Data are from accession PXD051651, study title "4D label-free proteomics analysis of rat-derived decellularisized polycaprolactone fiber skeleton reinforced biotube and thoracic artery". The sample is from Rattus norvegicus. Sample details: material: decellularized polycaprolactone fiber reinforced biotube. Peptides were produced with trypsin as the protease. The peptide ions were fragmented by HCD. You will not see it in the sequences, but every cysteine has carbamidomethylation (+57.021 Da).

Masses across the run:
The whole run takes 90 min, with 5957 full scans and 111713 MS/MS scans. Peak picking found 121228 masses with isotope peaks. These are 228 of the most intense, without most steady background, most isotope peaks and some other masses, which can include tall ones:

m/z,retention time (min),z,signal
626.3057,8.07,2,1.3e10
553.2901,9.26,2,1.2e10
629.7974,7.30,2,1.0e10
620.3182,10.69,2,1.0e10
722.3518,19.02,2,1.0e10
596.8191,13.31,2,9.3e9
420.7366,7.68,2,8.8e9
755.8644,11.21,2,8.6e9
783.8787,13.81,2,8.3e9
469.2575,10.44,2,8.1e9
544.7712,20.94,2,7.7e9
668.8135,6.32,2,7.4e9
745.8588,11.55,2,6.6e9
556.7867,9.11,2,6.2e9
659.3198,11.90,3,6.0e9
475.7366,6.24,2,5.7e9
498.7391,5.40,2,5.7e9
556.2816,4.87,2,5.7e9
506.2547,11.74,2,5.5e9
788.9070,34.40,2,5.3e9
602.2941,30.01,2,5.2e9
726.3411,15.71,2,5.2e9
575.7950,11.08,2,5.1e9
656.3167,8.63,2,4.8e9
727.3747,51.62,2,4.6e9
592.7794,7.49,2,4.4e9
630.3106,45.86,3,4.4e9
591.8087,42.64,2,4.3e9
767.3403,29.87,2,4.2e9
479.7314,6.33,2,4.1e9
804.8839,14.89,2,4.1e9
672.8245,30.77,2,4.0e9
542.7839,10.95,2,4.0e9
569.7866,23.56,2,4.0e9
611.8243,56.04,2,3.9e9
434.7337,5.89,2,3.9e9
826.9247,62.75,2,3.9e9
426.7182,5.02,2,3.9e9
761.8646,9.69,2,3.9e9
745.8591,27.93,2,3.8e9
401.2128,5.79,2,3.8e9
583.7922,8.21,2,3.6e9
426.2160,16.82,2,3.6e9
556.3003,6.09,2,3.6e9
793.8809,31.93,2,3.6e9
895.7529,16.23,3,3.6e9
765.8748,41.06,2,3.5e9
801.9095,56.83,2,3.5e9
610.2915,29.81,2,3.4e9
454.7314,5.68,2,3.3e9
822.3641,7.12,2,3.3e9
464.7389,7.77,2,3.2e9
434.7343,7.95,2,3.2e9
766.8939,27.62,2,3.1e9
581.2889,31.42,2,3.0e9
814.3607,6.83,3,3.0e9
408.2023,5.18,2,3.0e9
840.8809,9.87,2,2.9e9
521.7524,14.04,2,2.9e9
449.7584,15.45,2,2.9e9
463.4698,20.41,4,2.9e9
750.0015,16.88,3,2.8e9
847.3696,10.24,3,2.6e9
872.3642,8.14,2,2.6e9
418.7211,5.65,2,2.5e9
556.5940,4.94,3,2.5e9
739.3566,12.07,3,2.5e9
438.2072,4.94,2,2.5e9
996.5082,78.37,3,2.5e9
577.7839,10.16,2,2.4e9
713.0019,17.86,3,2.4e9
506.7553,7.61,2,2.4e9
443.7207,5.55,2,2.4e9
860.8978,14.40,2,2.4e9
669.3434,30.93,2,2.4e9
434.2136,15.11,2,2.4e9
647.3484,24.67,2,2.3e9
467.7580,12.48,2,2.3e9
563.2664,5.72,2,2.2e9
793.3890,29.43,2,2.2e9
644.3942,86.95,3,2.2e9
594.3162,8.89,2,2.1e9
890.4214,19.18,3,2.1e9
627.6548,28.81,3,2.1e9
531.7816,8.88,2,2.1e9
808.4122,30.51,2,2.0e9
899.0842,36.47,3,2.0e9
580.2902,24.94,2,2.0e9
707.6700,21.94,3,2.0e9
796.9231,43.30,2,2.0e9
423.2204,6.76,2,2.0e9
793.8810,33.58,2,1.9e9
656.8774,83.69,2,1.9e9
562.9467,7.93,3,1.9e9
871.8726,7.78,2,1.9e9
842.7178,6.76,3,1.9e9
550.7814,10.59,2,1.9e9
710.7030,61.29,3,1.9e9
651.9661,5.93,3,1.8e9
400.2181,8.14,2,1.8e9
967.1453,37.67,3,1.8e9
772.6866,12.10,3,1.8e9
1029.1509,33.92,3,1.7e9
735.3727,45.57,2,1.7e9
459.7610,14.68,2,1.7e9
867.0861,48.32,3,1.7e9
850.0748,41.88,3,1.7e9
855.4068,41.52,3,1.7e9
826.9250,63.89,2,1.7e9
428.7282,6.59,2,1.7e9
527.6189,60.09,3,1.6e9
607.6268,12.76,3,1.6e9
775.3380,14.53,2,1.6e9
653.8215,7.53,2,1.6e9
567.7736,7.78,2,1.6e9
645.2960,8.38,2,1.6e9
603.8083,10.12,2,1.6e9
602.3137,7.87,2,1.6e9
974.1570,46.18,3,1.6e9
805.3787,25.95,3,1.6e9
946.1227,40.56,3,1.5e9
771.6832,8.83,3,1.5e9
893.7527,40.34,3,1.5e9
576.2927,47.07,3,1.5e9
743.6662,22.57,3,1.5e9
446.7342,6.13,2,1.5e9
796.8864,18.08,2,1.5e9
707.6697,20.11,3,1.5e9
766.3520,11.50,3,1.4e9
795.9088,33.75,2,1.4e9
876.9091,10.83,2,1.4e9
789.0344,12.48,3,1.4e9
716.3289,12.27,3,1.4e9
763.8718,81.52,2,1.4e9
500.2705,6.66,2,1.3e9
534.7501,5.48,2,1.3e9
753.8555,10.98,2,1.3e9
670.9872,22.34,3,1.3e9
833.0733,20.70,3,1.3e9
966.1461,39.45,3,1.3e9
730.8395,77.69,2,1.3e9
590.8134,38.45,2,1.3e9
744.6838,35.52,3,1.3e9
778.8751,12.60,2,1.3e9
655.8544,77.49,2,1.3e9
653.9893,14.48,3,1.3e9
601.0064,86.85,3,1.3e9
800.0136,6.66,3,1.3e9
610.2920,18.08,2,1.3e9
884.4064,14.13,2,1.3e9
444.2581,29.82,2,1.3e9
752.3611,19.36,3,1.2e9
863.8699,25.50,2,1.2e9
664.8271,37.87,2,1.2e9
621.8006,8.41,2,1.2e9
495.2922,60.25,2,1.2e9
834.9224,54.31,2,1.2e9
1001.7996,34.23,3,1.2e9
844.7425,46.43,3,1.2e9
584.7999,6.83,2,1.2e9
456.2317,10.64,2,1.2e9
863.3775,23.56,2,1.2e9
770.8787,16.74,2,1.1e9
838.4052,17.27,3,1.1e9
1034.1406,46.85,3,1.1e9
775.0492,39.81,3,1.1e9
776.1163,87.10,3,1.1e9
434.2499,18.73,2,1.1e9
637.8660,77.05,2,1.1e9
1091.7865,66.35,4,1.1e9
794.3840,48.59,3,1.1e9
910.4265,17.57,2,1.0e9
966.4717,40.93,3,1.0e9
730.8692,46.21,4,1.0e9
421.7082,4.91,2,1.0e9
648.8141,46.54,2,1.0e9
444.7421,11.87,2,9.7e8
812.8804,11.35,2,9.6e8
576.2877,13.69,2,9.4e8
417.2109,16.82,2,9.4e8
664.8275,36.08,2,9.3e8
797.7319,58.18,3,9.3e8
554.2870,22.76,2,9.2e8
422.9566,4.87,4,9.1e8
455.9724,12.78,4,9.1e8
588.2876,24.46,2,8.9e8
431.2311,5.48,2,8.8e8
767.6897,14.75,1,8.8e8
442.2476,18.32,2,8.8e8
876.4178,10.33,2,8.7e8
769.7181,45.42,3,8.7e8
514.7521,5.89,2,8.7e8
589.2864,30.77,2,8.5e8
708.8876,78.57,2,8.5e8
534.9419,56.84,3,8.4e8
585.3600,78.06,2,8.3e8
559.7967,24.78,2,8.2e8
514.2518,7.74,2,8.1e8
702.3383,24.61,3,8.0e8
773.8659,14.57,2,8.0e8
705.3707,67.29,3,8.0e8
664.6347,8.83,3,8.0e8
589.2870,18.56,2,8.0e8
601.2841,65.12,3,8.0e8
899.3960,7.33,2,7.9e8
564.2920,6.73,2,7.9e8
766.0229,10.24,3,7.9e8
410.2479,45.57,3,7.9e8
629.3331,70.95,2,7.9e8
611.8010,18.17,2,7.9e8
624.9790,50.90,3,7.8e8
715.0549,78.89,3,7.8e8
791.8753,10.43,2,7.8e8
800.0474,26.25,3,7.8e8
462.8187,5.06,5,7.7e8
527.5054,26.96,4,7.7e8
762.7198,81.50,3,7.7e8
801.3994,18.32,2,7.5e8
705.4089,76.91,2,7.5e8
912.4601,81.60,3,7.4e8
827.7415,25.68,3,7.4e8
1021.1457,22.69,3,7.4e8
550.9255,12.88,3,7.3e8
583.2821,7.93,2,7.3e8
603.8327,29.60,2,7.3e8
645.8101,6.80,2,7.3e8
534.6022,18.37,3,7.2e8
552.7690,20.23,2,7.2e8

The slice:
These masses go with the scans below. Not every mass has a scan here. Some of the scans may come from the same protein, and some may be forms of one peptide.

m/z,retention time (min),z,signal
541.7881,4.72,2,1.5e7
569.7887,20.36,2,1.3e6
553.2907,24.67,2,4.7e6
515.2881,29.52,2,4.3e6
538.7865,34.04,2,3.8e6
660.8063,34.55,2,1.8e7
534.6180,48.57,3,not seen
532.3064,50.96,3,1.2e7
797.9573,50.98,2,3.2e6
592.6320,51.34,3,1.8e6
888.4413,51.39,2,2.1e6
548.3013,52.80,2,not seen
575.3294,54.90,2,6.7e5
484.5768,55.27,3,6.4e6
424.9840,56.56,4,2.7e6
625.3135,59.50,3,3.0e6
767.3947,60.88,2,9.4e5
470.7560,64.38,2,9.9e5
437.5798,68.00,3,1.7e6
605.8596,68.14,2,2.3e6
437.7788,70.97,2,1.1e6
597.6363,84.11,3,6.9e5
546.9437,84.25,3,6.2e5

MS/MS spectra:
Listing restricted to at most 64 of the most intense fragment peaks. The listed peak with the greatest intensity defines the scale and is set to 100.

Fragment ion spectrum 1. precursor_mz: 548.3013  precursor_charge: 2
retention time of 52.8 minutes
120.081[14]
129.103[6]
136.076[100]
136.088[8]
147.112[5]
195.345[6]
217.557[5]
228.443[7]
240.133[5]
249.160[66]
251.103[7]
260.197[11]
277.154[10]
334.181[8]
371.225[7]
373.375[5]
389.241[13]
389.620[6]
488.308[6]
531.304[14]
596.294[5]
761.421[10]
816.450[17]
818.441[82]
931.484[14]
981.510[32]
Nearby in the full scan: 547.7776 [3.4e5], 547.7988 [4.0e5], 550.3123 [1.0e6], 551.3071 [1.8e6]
Explained peaks: 129.103: y1-H2O | 136.076: immonium Y | 147.112: y1 | 249.160: a2 | 260.197: y2 | 277.154: b2 | 334.181: b3 | 371.225: y3-H2O | 389.241: y3 | 488.308: y4 | 761.421: y6 | 818.441: y7 | 981.510: y8
Plausible peptides:
#1 LYGCIVELK at M+1	99%
Source protein: Poly [ADP-ribose] polymerase (Parp14, F1LZ05)

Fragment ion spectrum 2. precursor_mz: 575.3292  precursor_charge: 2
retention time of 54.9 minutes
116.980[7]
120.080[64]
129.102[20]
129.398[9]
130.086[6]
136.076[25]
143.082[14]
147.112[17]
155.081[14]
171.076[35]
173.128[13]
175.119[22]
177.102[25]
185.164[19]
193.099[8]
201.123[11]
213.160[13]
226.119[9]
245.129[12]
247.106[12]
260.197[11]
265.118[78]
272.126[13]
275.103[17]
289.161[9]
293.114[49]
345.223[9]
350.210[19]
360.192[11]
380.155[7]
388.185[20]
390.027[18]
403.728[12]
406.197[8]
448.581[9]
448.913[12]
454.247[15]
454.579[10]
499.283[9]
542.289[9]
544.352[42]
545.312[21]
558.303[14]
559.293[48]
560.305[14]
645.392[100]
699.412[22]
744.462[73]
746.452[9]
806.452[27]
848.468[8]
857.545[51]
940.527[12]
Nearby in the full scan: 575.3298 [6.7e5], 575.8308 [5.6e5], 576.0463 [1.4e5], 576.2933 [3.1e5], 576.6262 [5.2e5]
Explained peaks: 129.102: y1-H2O | 130.086: y1-NH3 | 136.076: immonium Y | 147.112: y1 | 173.128: internal VT-CO | 185.164: internal IV-CO | 201.123: internal VT | 213.160: internal IV | 260.197: y2 | 265.118: a2 | 275.103: b2-H2O | 293.114: b2 | 388.185: b3-H2O | 406.197: b3 | 544.352: y6 | 645.392: y7 | 744.462: y8 | 857.545: y9
Plausible peptides:
#1 EYIVTGGGLLK	99%
Source protein: Poly [ADP-ribose] polymerase (Parp14, F1LZ05)

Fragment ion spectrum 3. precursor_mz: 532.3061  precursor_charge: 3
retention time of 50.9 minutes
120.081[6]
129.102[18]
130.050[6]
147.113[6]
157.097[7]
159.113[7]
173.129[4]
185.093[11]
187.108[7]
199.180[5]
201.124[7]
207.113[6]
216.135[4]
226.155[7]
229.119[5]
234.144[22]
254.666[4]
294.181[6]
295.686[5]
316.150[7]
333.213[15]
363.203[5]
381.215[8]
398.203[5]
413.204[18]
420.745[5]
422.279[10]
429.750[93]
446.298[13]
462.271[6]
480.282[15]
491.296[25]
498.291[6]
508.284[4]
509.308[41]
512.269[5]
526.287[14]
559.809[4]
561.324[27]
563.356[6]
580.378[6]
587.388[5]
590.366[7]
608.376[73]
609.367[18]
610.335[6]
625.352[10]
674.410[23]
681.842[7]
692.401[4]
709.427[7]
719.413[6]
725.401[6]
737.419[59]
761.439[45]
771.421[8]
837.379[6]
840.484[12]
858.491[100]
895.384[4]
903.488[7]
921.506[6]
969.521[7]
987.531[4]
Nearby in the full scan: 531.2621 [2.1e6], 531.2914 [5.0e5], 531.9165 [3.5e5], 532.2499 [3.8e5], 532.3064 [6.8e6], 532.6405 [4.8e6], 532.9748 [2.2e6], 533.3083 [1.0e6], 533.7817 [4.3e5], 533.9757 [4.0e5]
Explained peaks: 129.102: y1-H2O | 147.113: y1 | 157.097: internal PS-CO | 159.113: internal VS-CO | 173.129: internal SL-CO | 185.093: internal PS | 187.108: internal VS | 201.124: internal SL | 216.135: y2-H2O | 226.155: b2 | 229.119: internal VE | 234.144: y2 | 294.181: internal PPV | 295.686: b6-H2O²⁺ | 316.150: internal SVE | 333.213: y3 | 381.215: internal PPVS | 413.204: internal SVEP | 420.745: y8-H2O²⁺ | 422.279: b4 | 429.750: y8²⁺ | 446.298: y4 | 480.282: internal PPVSV | 491.296: b5-H2O | 509.308: b5 | 512.269: internal PVSVE | 526.287: internal PSLDI | 561.324: y5 | 580.378: a6 | 590.366: b6-H2O | 608.376: b6 | 625.352: internal PSLDIV | 674.410: y6 | 709.427: a7 | 719.413: b7-H2O | 725.401: y14-NH3²⁺ | 737.419: b7 | 761.439: y7 | 840.484: y8-H2O | 858.491: y8 | 903.488: b9-H2O | 921.506: b9 | 969.521: y9-H2O | 987.531: y9
Plausible peptides:
#1 KPPVSVEPSLDIVSK	99%
Source protein: Ribosome-binding protein 1 (Rrbp1, F1M853)

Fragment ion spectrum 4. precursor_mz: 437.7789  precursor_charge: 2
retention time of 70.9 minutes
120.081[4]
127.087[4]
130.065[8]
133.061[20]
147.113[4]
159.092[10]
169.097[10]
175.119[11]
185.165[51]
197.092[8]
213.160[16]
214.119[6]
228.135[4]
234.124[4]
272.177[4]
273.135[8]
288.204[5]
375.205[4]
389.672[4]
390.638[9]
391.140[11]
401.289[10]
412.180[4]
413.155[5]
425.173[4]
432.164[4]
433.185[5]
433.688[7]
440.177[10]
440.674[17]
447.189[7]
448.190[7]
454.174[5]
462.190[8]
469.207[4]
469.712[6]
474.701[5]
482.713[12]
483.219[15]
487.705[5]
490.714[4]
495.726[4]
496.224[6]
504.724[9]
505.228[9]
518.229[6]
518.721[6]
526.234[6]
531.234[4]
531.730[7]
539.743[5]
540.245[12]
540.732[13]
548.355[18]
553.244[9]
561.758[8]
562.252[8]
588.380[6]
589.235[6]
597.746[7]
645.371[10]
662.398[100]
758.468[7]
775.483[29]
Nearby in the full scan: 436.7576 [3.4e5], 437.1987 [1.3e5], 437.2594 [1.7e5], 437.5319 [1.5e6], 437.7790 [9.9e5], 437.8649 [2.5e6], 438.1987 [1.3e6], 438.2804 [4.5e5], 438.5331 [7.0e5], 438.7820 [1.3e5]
Explained peaks: 120.081: immonium F | 175.119: y1 | 185.165: a2 | 213.160: b2 | 228.135: internal LN | 288.204: y2 | 375.205: internal LNF | 401.289: y3 | 548.355: y4 | 645.371: y5-NH3 | 662.398: y5 | 775.483: y6
Plausible peptides:
#1 VLNFLIR	50%
#2 VLNFLLR	50%
The sequence fits with Ile and with Leu.
Source protein: U3 small nucleolar RNA-associated protein 15 homolog (Utp15, A2RRU3)

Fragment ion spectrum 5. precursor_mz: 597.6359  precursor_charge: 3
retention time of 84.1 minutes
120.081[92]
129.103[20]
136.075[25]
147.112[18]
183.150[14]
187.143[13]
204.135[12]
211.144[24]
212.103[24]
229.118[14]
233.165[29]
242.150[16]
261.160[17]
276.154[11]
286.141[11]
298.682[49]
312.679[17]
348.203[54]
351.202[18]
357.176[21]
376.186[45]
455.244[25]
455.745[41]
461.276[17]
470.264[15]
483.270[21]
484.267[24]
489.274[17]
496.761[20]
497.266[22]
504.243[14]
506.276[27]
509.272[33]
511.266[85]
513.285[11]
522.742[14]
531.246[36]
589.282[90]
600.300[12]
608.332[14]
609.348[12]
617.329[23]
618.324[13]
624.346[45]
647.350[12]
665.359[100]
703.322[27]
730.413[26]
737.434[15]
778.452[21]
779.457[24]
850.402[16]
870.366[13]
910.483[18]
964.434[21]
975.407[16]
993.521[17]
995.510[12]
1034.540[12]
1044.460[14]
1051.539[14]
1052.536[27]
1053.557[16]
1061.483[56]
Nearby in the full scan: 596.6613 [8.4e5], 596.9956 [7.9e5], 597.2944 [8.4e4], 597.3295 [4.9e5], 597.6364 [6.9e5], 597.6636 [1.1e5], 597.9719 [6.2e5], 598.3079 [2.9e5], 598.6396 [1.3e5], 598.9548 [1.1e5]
Explained peaks: 120.081: immonium F | 129.103: y1-H2O | 147.112: y1 | 233.165: a2 | 261.160: b2 | 276.154: y2 | 286.141: y5-H2O²⁺ | 357.176: internal DLQ | 376.186: b3 | 461.276: a4 | 489.274: b4 | 504.243: internal FDLQ | 522.742: y9-NH3²⁺ | 531.246: y9²⁺ | 589.282: y5 | 600.300: b5-NH3 | 617.329: b5 | 703.322: y6 | 730.413: b6 | 850.402: y7 | 964.434: y8 | 1044.460: y9-NH3 | 1061.483: y9
Plausible peptides:
#1 IFDLQLPNFNPSEEK	99%
Source protein: Prostacyclin synthase (Ptgis, Q62969)

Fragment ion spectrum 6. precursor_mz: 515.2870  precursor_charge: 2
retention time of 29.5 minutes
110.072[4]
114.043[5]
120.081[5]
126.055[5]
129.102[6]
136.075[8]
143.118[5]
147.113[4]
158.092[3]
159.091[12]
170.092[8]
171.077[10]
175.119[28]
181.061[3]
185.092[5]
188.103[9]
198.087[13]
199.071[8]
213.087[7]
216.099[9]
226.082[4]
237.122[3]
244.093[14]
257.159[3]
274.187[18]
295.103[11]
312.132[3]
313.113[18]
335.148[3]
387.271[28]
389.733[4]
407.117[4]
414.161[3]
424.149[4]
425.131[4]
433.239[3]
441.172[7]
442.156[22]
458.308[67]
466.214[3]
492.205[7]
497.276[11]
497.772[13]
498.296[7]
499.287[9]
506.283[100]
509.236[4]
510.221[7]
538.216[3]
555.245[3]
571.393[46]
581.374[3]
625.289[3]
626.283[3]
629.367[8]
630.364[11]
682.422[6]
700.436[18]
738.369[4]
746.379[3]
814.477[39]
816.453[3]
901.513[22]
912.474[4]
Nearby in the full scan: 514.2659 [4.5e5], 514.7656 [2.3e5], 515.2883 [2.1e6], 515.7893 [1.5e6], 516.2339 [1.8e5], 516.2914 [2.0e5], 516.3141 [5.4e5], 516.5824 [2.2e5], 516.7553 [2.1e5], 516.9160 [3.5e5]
Explained peaks: 158.092: y1-NH3 | 175.119: y1 | 188.103: a2 | 198.087: b2-H2O | 199.071: b2-NH3 | 216.099: b2 | 226.082: internal NE-H2O | 244.093: internal NE | 257.159: y2-NH3 | 274.187: y2 | 312.132: b3-H2O | 313.113: b3-NH3 | 387.271: y3 | 441.172: b4-H2O | 442.156: b4-NH3 | 458.308: y4 | 506.283: parent-H2O²⁺ | 555.245: b5-NH3 | 571.393: y5 | 625.289: b6-H2O | 626.283: b6-NH3 | 682.422: y6-H2O | 700.436: y6 | 814.477: y7 | 901.513: y8
Plausible peptides:
#1 QSNELALVR	99%
Source protein: Ribosome-binding protein 1 (Rrbp1, F1M853)

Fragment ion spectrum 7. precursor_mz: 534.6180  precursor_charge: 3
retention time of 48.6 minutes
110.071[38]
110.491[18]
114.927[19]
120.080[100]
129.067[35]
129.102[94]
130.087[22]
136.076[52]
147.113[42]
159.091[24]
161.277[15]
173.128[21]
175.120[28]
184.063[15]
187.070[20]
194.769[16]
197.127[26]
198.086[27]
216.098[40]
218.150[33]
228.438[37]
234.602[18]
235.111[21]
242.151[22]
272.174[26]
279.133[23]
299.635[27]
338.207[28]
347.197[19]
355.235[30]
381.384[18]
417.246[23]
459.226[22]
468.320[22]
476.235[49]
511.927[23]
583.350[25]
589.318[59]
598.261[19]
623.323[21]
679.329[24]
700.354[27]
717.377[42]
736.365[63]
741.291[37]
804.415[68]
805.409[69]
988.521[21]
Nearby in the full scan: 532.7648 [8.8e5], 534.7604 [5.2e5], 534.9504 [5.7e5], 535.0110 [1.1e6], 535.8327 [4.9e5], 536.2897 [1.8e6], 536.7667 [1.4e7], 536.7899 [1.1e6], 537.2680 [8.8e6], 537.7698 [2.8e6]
Explained peaks: 129.102: y1-H2O | 130.087: y1-NH3 | 147.113: y1 | 218.150: y2 | 242.151: b2 | 338.207: b3-NH3 | 347.197: y3 | 355.235: b3 | 468.320: b4 | 476.235: y4 | 583.350: b5 | 589.318: y5 | 700.354: y6-NH3 | 717.377: y6 | 804.415: y7
Plausible peptides:
#1 QLLLDSQSQLEEAK	99%
Source protein: Ribosome-binding protein 1 (Rrbp1, F1M853)

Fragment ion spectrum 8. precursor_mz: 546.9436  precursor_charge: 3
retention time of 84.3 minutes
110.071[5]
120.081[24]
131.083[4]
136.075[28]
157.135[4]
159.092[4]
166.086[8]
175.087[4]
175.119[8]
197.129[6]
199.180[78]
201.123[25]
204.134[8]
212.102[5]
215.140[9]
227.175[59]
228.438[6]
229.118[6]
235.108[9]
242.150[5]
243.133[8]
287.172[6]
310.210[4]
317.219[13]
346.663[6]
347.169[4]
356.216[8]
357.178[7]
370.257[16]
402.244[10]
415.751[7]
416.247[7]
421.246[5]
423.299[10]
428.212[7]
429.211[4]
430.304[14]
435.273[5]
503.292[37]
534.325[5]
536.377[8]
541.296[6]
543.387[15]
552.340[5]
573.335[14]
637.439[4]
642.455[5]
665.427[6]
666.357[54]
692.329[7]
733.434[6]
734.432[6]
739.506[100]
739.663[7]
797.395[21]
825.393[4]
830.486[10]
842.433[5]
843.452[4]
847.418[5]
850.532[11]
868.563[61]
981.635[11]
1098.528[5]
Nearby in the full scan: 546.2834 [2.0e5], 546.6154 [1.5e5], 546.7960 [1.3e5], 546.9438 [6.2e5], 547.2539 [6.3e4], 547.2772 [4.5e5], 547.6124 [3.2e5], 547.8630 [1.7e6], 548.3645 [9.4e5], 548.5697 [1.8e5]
Explained peaks: 136.075: immonium Y | 175.119: y1 | 201.123: a2 | 229.118: b2 | 357.178: b3 | 402.244: y3 | 428.212: b4 | 503.292: y4 | 541.296: b5 | 666.357: y5 | 797.395: y6 | 825.393: b8-NH3 | 1098.528: y9
Plausible peptides:
#1 DLQALTEAMYTNLR	99%
Source protein: Prostacyclin synthase (Ptgis, Q62969)
Likely co-fragmented peptide: LLEPVLLLGK [z=2] - 204.134: y2 | 227.175: b2 | 317.219: y3 | 356.216: b3 | 430.304: y4 | 543.387: y5 | 552.340: b5 | 642.455: y6 | 739.506: y7 | 981.635: y9

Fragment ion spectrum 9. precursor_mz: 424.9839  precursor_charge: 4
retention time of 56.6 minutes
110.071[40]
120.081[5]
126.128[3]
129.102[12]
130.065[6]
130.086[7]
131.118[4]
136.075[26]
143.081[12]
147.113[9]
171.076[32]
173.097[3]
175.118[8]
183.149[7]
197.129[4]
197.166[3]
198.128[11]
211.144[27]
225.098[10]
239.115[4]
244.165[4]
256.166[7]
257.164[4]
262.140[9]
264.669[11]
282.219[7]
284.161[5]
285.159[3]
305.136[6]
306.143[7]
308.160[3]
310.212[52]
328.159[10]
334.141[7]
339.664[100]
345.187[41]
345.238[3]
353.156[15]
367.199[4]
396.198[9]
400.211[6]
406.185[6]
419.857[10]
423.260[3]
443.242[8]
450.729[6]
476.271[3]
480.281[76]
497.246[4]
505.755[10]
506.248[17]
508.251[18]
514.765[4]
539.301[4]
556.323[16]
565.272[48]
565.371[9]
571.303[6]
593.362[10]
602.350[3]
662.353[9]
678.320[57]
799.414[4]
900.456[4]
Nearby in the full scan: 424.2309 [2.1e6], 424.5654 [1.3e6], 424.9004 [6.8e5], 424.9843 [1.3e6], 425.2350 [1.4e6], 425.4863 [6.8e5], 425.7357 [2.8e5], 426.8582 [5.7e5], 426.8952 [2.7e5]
Explained peaks: 110.071: immonium H | 120.081: b2-H2O²⁺ | 129.102: y1-H2O | 130.086: y1-NH3 | 147.113: y1 | 257.164: b2 | 262.140: y2 | 400.211: y6²⁺ | 443.242: b3 | 450.729: y7²⁺ | 476.271: y4 | 505.755: y8-H2O²⁺ | 506.248: y8-NH3²⁺ | 514.765: y8²⁺ | 539.301: b4-NH3 | 556.323: b4 | 571.303: y9²⁺ | 662.353: y5 | 799.414: y6 | 900.456: y7
Plausible peptides:
#1 KQWLLQTHWTLDK	99%
Source protein: FERM domain containing kindlin 3 (Fermt3, B2GVB9)

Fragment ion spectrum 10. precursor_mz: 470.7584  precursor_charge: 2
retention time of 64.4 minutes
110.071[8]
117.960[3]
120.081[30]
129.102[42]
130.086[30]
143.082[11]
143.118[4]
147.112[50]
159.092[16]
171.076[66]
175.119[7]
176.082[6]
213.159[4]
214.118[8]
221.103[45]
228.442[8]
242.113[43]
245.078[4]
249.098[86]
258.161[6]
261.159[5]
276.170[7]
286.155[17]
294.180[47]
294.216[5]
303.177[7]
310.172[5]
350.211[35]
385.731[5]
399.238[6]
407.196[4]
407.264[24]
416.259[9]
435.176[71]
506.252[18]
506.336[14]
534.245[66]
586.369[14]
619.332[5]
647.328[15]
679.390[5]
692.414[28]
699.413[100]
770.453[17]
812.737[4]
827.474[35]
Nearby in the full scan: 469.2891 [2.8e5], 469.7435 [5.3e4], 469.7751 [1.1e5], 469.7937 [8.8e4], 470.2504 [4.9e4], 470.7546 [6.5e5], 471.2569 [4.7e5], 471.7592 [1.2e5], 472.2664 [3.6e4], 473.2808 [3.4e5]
Explained peaks: 110.071: immonium H | 120.081: immonium F | 129.102: y1-H2O | 130.086: y1-NH3 | 147.112: y1 | 159.092: immonium W | 213.159: internal VI | 221.103: a2 | 249.098: b2 | 258.161: internal WV-CO | 261.159: internal IF | 276.170: y2-H2O | 286.155: internal WV | 294.180: y2 | 399.238: internal WVI | 407.264: y3 | 435.176: b3 | 506.252: a4 | 506.336: y4 | 534.245: b4 | 619.332: a5 | 647.328: b5 | 692.414: y5
Plausible peptides:
#1 [-17.0265]-QHWVIFK	90%
Source protein: FERM domain containing kindlin 3 (Fermt3, B2GVB9)

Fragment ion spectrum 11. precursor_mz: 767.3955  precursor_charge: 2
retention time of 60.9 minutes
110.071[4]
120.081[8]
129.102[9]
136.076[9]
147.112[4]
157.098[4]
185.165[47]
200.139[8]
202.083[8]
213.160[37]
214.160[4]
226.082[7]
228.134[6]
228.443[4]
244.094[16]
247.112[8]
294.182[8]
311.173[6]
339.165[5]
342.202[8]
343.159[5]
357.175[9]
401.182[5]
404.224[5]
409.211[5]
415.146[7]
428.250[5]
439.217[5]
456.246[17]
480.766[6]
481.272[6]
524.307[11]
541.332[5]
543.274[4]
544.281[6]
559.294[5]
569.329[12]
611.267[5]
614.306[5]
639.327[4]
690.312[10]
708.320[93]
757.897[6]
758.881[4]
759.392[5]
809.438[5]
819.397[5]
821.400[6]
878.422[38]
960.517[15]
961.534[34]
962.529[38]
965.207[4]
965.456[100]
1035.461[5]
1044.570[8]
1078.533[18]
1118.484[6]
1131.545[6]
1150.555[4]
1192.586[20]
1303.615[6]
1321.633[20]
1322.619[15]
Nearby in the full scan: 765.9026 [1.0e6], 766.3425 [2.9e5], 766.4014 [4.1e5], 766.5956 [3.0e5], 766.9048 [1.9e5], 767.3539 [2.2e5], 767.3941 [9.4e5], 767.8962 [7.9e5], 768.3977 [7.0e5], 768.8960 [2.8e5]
Explained peaks: 120.081: immonium F | 129.102: y1-H2O | 147.112: y1 | 185.165: a2 | 200.139: internal NI-CO | 213.160: b2 | 226.082: internal EN-H2O | 228.134: internal NI | 244.094: internal EN | 294.182: y2 | 339.165: internal ENI-H2O | 342.202: b3 | 343.159: internal VEN | 357.175: internal ENI | 409.211: y3 | 415.146: internal PSDD | 428.250: a4 | 439.217: b4-NH3 | 456.246: b4 | 541.332: a5 | 569.329: b5 | 611.267: y5 | 639.327: b6-NH3 | 690.312: y6-H2O | 708.320: y6 | 758.881: parent-NH3²⁺ | 809.438: b8-NH3 | 821.400: y7 | 878.422: y8 | 965.456: y9 | 1078.533: y10 | 1192.586: y11 | 1303.615: y12-H2O | 1321.633: y12
Plausible peptides:
#1 LVENISGLPSDDFK	99%
Source protein: Poly [ADP-ribose] polymerase (Parp14, F1LZ05)

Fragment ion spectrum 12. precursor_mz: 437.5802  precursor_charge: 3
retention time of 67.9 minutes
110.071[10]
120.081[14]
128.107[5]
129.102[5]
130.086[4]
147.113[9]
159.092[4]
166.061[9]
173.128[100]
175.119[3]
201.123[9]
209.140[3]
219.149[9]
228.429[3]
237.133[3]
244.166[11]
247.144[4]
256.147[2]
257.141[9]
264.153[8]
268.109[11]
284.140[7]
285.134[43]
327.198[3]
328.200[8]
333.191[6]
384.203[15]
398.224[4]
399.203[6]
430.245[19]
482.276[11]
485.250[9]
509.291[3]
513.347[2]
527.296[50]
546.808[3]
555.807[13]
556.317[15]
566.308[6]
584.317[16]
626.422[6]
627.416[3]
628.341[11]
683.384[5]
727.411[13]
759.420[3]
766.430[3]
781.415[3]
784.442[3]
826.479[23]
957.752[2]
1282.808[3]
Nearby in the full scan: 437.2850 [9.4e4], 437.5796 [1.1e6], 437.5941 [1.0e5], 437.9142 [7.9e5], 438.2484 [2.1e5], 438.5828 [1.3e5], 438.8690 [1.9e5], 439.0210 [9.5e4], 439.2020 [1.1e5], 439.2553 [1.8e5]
Explained peaks: 110.071: immonium H | 120.081: immonium F | 129.102: y1-H2O | 130.086: y1-NH3 | 147.113: y1 | 159.092: immonium W | 173.128: a2 | 201.123: b2 | 209.140: internal HV-CO | 237.133: internal HV | 257.141: internal FH-CO | 264.153: y4²⁺ | 284.140: internal PW | 285.134: internal FH | 333.191: y2 | 384.203: internal FHV | 430.245: y3 | 482.276: y8²⁺ | 485.250: b4 | 527.296: y4 | 546.808: y9-H2O²⁺ | 555.807: y9²⁺ | 566.308: b5-H2O | 584.317: b5 | 628.341: y5 | 683.384: b6 | 727.411: y6 | 766.430: b7-H2O | 784.442: b7 | 826.479: y7
Plausible peptides:
#1 SIFHVVTPPWK	99%
Source protein: Poly [ADP-ribose] polymerase (Parp14, F1LZ05)

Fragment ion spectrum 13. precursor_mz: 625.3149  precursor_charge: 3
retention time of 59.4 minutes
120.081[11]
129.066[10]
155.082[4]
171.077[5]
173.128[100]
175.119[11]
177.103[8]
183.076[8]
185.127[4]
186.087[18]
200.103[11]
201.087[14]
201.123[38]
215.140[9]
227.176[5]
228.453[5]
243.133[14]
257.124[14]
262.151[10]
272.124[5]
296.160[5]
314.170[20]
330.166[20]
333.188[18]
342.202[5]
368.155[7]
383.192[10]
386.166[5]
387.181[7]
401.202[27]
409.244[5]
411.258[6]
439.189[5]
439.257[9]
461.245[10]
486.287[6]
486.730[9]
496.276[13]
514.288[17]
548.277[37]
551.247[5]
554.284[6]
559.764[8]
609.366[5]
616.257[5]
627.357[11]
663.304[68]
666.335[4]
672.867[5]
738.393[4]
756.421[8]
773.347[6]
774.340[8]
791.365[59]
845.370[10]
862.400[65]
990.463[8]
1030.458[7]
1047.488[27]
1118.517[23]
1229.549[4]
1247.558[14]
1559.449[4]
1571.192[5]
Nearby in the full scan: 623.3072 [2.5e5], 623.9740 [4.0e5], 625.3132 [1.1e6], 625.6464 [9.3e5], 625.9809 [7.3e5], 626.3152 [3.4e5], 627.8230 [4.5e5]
Explained peaks: 129.066: internal AG | 173.128: a2 | 175.119: y1 | 183.076: internal EA-H2O | 185.127: internal AL | 186.087: internal GQ | 200.103: internal QA | 201.087: internal EA | 201.123: b2 | 215.140: internal IE-CO | 227.176: internal LL | 243.133: internal IE | 257.124: internal AGQ | 262.151: y2 | 296.160: internal IEA-H2O | 314.170: internal IEA | 330.166: b3 | 333.188: y3 | 383.192: b4-H2O | 386.166: internal EAGQ | 387.181: y7-H2O²⁺ | 401.202: b4 | 461.245: y4 | 486.730: y9-H2O²⁺ | 496.276: b5-H2O | 514.288: b5 | 548.277: y5 | 551.247: y11-NH3²⁺ | 559.764: y11²⁺ | 609.366: b6-H2O | 663.304: y6 | 756.421: b7 | 773.347: y7-H2O | 774.340: y7-NH3 | 791.365: y7 | 845.370: y8-NH3 | 862.400: y8 | 990.463: y9 | 1030.458: y10-NH3 | 1047.488: y10 | 1118.517: y11 | 1229.549: y12-H2O | 1247.558: y12
Plausible peptides:
#1 SIEALLEAGQAQDSQASR	99%
Source protein: Ribosome-binding protein 1 (Rrbp1, F1M853)

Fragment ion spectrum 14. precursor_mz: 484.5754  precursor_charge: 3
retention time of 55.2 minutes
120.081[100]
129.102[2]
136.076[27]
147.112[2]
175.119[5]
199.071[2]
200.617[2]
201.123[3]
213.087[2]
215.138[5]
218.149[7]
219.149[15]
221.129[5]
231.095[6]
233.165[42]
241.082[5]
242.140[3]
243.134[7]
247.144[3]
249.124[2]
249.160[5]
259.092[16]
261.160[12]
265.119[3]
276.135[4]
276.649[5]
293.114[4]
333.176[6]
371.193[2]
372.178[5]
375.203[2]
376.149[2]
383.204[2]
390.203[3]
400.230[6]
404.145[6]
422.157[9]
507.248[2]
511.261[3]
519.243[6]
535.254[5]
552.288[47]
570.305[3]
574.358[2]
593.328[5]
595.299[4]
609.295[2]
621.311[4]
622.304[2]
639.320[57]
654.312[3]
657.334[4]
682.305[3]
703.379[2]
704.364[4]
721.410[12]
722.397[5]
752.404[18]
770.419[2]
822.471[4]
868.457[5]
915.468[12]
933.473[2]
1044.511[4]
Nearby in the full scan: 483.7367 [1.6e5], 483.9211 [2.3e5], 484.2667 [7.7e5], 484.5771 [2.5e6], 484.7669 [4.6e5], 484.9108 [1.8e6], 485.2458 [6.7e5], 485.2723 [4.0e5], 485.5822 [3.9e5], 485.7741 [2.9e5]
Explained peaks: 120.081: immonium F | 136.076: immonium Y | 175.119: y1 | 200.617: y3²⁺ | 201.123: internal LS | 215.138: internal LE-CO | 233.165: a2 | 241.082: internal EE-H2O | 242.140: y4²⁺ | 243.134: internal LE | 259.092: internal EE | 261.160: b2 | 265.119: internal EY-CO | 276.649: y5-H2O²⁺ | 293.114: internal EY | 371.193: internal LSST[-18.0106] | 372.178: internal LEE | 383.204: y3-NH3 | 390.203: b3 | 400.230: y3 | 404.145: internal EEY-H2O | 422.157: internal EEY | 519.243: b4 | 552.288: y5-H2O | 570.305: y5 | 639.320: y6-H2O | 654.312: a5 | 657.334: y6 | 682.305: b5 | 752.404: y7-H2O | 770.419: y7 | 915.468: y8-H2O | 933.473: y8 | 1044.511: y9-H2O
Plausible peptides:
#1 FLEEYLSST[-18.0106]PQR	70%
#2 FLEEYLSS[-18.0106]TPQR	15%
#3 FLEEYLS[-18.0106]STPQR	5%
Positional isomers that this scan does not fully resolve.
Source protein: Dolichyl-diphosphooligosaccharide--protein glycosyltransferase subunit DAD1 (Dad1, P61805)

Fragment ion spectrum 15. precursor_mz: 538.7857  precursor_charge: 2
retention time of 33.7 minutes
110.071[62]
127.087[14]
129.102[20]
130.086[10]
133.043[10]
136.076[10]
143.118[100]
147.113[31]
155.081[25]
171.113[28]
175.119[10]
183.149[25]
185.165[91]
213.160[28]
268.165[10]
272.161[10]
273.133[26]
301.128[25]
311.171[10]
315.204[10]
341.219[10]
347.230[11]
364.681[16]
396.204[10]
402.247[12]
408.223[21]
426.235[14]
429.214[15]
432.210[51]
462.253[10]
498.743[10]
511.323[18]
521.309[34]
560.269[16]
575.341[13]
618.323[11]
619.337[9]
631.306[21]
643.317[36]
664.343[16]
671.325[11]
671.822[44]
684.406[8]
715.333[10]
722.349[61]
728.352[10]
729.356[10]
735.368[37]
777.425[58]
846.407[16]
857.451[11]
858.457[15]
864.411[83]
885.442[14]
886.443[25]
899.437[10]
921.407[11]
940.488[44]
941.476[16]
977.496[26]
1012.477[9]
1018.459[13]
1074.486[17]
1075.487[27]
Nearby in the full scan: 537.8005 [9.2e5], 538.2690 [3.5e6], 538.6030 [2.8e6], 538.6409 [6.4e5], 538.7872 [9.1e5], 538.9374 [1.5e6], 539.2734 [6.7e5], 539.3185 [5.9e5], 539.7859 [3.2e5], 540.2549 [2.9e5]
Explained peaks: 129.102: y1-H2O | 130.086: y1-NH3 | 133.043: immonium C(cam) | 147.113: y1 | 185.165: a2 | 213.160: b2 | 347.230: y3 | 462.253: y4 | 575.341: y5 | 735.368: y6 | 846.407: y7-H2O | 864.411: y7 | 977.496: y8
Plausible peptides:
#1 VLECLDTVK	99%
Source protein: Poly [ADP-ribose] polymerase (Parp14, F1LZ05)

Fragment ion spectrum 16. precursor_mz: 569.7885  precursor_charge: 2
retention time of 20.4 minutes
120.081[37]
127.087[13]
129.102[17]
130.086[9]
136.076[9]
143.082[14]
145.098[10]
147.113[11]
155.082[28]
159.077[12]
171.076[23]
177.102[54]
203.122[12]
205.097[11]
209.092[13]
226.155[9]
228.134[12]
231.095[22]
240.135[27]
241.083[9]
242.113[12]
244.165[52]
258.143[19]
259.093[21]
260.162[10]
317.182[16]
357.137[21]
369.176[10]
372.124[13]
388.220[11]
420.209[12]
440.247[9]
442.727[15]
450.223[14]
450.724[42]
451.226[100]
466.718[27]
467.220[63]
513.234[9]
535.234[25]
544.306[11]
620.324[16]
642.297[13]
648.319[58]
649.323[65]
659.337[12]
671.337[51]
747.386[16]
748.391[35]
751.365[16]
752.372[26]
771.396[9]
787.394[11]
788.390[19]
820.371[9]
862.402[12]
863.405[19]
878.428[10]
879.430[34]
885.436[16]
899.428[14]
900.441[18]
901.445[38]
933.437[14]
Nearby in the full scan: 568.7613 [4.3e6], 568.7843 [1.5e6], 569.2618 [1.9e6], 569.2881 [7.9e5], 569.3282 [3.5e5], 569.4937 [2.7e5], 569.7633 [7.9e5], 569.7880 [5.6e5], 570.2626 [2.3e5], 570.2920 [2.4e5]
Explained peaks: 127.087: a2 | 129.102: y1-H2O | 130.086: y1-NH3 | 147.113: y1 | 155.082: b2 | 226.155: a3 | 244.165: y2 | 369.176: b4 | 671.337: y7 | 885.436: y9
Plausible peptides:
#1 GPVDVPGGDTPK	90%
Source protein: Solute carrier family 38 member 10 (Slc38a10, E9PT23)
Likely co-fragmented peptide: EEMVLDDSAK [z=2] - 259.093: b2 | 420.209: y4 | 535.234: y5 | 648.319: y6 | 747.386: y7 | 878.428: y8

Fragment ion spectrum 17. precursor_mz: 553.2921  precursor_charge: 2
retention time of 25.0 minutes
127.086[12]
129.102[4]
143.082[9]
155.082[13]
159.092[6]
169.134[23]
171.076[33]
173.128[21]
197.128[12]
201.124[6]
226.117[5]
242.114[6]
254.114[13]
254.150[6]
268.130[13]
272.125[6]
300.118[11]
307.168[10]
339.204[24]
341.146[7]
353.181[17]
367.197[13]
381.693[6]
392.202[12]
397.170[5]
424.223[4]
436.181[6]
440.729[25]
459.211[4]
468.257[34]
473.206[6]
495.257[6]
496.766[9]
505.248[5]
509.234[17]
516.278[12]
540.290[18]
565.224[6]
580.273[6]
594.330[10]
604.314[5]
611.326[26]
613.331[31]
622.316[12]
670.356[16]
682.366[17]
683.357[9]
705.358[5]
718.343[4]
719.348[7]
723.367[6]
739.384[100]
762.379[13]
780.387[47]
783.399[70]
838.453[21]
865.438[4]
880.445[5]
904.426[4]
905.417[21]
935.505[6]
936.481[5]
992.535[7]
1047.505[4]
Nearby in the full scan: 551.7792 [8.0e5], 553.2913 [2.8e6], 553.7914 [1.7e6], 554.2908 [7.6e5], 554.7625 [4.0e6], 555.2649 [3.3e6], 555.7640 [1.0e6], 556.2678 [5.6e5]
Explained peaks: -
Plausible peptides: unknown

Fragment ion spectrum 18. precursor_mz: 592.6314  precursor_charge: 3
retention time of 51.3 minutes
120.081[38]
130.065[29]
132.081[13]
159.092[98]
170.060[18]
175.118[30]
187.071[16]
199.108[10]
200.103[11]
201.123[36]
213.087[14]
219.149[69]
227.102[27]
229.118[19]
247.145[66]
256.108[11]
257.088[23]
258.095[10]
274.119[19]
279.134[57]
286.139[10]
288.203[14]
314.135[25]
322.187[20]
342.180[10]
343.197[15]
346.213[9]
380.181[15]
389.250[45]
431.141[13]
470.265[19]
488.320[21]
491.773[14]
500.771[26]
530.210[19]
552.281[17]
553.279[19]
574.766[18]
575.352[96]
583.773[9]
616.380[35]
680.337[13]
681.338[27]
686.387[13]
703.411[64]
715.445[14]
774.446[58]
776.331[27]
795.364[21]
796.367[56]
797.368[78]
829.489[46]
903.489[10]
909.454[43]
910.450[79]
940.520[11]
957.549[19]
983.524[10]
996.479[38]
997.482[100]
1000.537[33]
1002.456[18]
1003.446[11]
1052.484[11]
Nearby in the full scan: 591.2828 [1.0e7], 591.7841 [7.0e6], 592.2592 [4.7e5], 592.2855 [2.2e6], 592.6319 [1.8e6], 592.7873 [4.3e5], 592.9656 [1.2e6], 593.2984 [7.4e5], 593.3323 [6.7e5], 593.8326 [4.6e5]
Explained peaks: 120.081: immonium F | 175.118: y1 | 219.149: a2 | 247.145: b2 | 286.139: internal VGE | 288.203: y2 | 343.197: y6-H2O²⁺ | 346.213: b3 | 389.250: y3 | 431.141: internal GEED | 488.320: y4 | 491.773: y9-H2O²⁺ | 500.771: y9²⁺ | 575.352: y5 | 686.387: y6-NH3 | 703.411: y6 | 774.446: y7 | 903.489: y8 | 983.524: y9-NH3 | 1000.537: y9 | 1002.456: b9
Plausible peptides:
#1 VFVGEEDPEAQSVTLR	99%
Source protein: FERM domain containing kindlin 3 (Fermt3, B2GVB9)
Likely co-fragmented peptide: DLQNVNITLR [z=2] - 229.118: b2 | 616.380: y5 | 715.445: y6 | 829.489: y7 | 957.549: y8

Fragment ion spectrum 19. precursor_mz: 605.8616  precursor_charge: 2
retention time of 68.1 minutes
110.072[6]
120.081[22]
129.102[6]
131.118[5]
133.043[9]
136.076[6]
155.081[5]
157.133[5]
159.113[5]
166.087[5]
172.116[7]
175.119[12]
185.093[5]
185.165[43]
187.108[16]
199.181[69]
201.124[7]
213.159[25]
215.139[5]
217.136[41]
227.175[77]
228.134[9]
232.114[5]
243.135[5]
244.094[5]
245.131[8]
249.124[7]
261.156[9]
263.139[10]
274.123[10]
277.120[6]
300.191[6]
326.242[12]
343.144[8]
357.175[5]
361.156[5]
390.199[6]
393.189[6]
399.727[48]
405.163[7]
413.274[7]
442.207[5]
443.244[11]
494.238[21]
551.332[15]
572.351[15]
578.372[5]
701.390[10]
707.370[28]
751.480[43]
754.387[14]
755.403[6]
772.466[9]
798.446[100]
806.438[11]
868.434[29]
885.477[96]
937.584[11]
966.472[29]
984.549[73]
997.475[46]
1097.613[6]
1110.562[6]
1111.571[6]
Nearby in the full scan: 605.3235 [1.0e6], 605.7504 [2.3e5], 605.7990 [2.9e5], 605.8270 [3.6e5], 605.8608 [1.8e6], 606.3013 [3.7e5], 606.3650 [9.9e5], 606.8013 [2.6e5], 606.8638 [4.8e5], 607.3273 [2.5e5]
Explained peaks: 159.113: internal VS-CO | 175.119: y1 | 185.093: internal SP | 185.165: internal LV-CO | 187.108: internal VS | 199.181: a2 | 213.159: internal LV | 227.175: b2 | 228.134: internal LN | 300.191: internal LVS | 326.242: b3 | 399.727: y7²⁺ | 413.274: b4 | 443.244: y8²⁺ | 572.351: y5 | 701.390: y6 | 798.446: y7 | 885.477: y8 | 984.549: y9
Plausible peptides:
#1 LLVSPEGLNIR	99%
Source protein: Poly [ADP-ribose] polymerase (Parp14, F1LZ05)

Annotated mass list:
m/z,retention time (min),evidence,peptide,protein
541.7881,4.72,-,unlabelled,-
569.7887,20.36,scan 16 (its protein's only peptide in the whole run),GPVDVPGGDTPK,Slc38a10 (rests on one peptide)
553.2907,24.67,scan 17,unlabelled,-
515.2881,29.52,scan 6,QSNELALVR,Rrbp1
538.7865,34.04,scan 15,VLECLDTVK,Parp14
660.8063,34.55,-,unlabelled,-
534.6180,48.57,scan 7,QLLLDSQSQLEEAK,Rrbp1
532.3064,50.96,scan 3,KPPVSVEPSLDIVSK,Rrbp1
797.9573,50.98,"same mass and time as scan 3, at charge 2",KPPVSVEPSLDIVSK,Rrbp1
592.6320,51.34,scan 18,VFVGEEDPEAQSVTLR,Fermt3
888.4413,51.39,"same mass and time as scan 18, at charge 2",VFVGEEDPEAQSVTLR,Fermt3
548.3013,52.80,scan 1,LYGCIVELK at M+1,Parp14
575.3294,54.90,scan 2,EYIVTGGGLLK,Parp14
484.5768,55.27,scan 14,FLEEYLSST[-18.0106]PQR (site uncertain),Dad1
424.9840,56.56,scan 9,KQWLLQTHWTLDK,Fermt3
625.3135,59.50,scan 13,SIEALLEAGQAQDSQASR,Rrbp1
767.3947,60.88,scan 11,LVENISGLPSDDFK,Parp14
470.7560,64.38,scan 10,[-17.0265]-QHWVIFK,Fermt3
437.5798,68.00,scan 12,SIFHVVTPPWK,Parp14
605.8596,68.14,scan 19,LLVSPEGLNIR,Parp14
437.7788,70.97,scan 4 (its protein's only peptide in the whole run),VLNFLIR (I or L uncertain),Utp15 (rests on one peptide)
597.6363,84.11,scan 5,IFDLQLPNFNPSEEK,Ptgis
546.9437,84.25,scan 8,DLQALTEAMYTNLR,Ptgis

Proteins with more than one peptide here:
- Scans 1, 2, 11, 12, 15 and 19: 6 peptides of Poly [ADP-ribose] polymerase (Parp14, F1LZ05). These scans cover residues 164-177, 716-724, 760-768, 994-1004, 1075-1085 and 1270-1280 of its 1787 residues.
- Scans 3, 6, 7 and 13: 4 peptides of Ribosome-binding protein 1 (Rrbp1, F1M853). These scans cover residues 1009-1026, 1146-1160, 1275-1288 and 1294-1302 of its 1453 residues.
- Scans 5 and 8: 2 peptides of Prostacyclin synthase (Ptgis, Q62969). These scans cover residues 108-122 and 133-146 of its 501 residues.
- Scans 9, 10 and 18: 3 peptides of FERM domain containing kindlin 3 (Fermt3, B2GVB9). These scans cover residues 20-35, 70-82 and 371-377 of its 665 residues.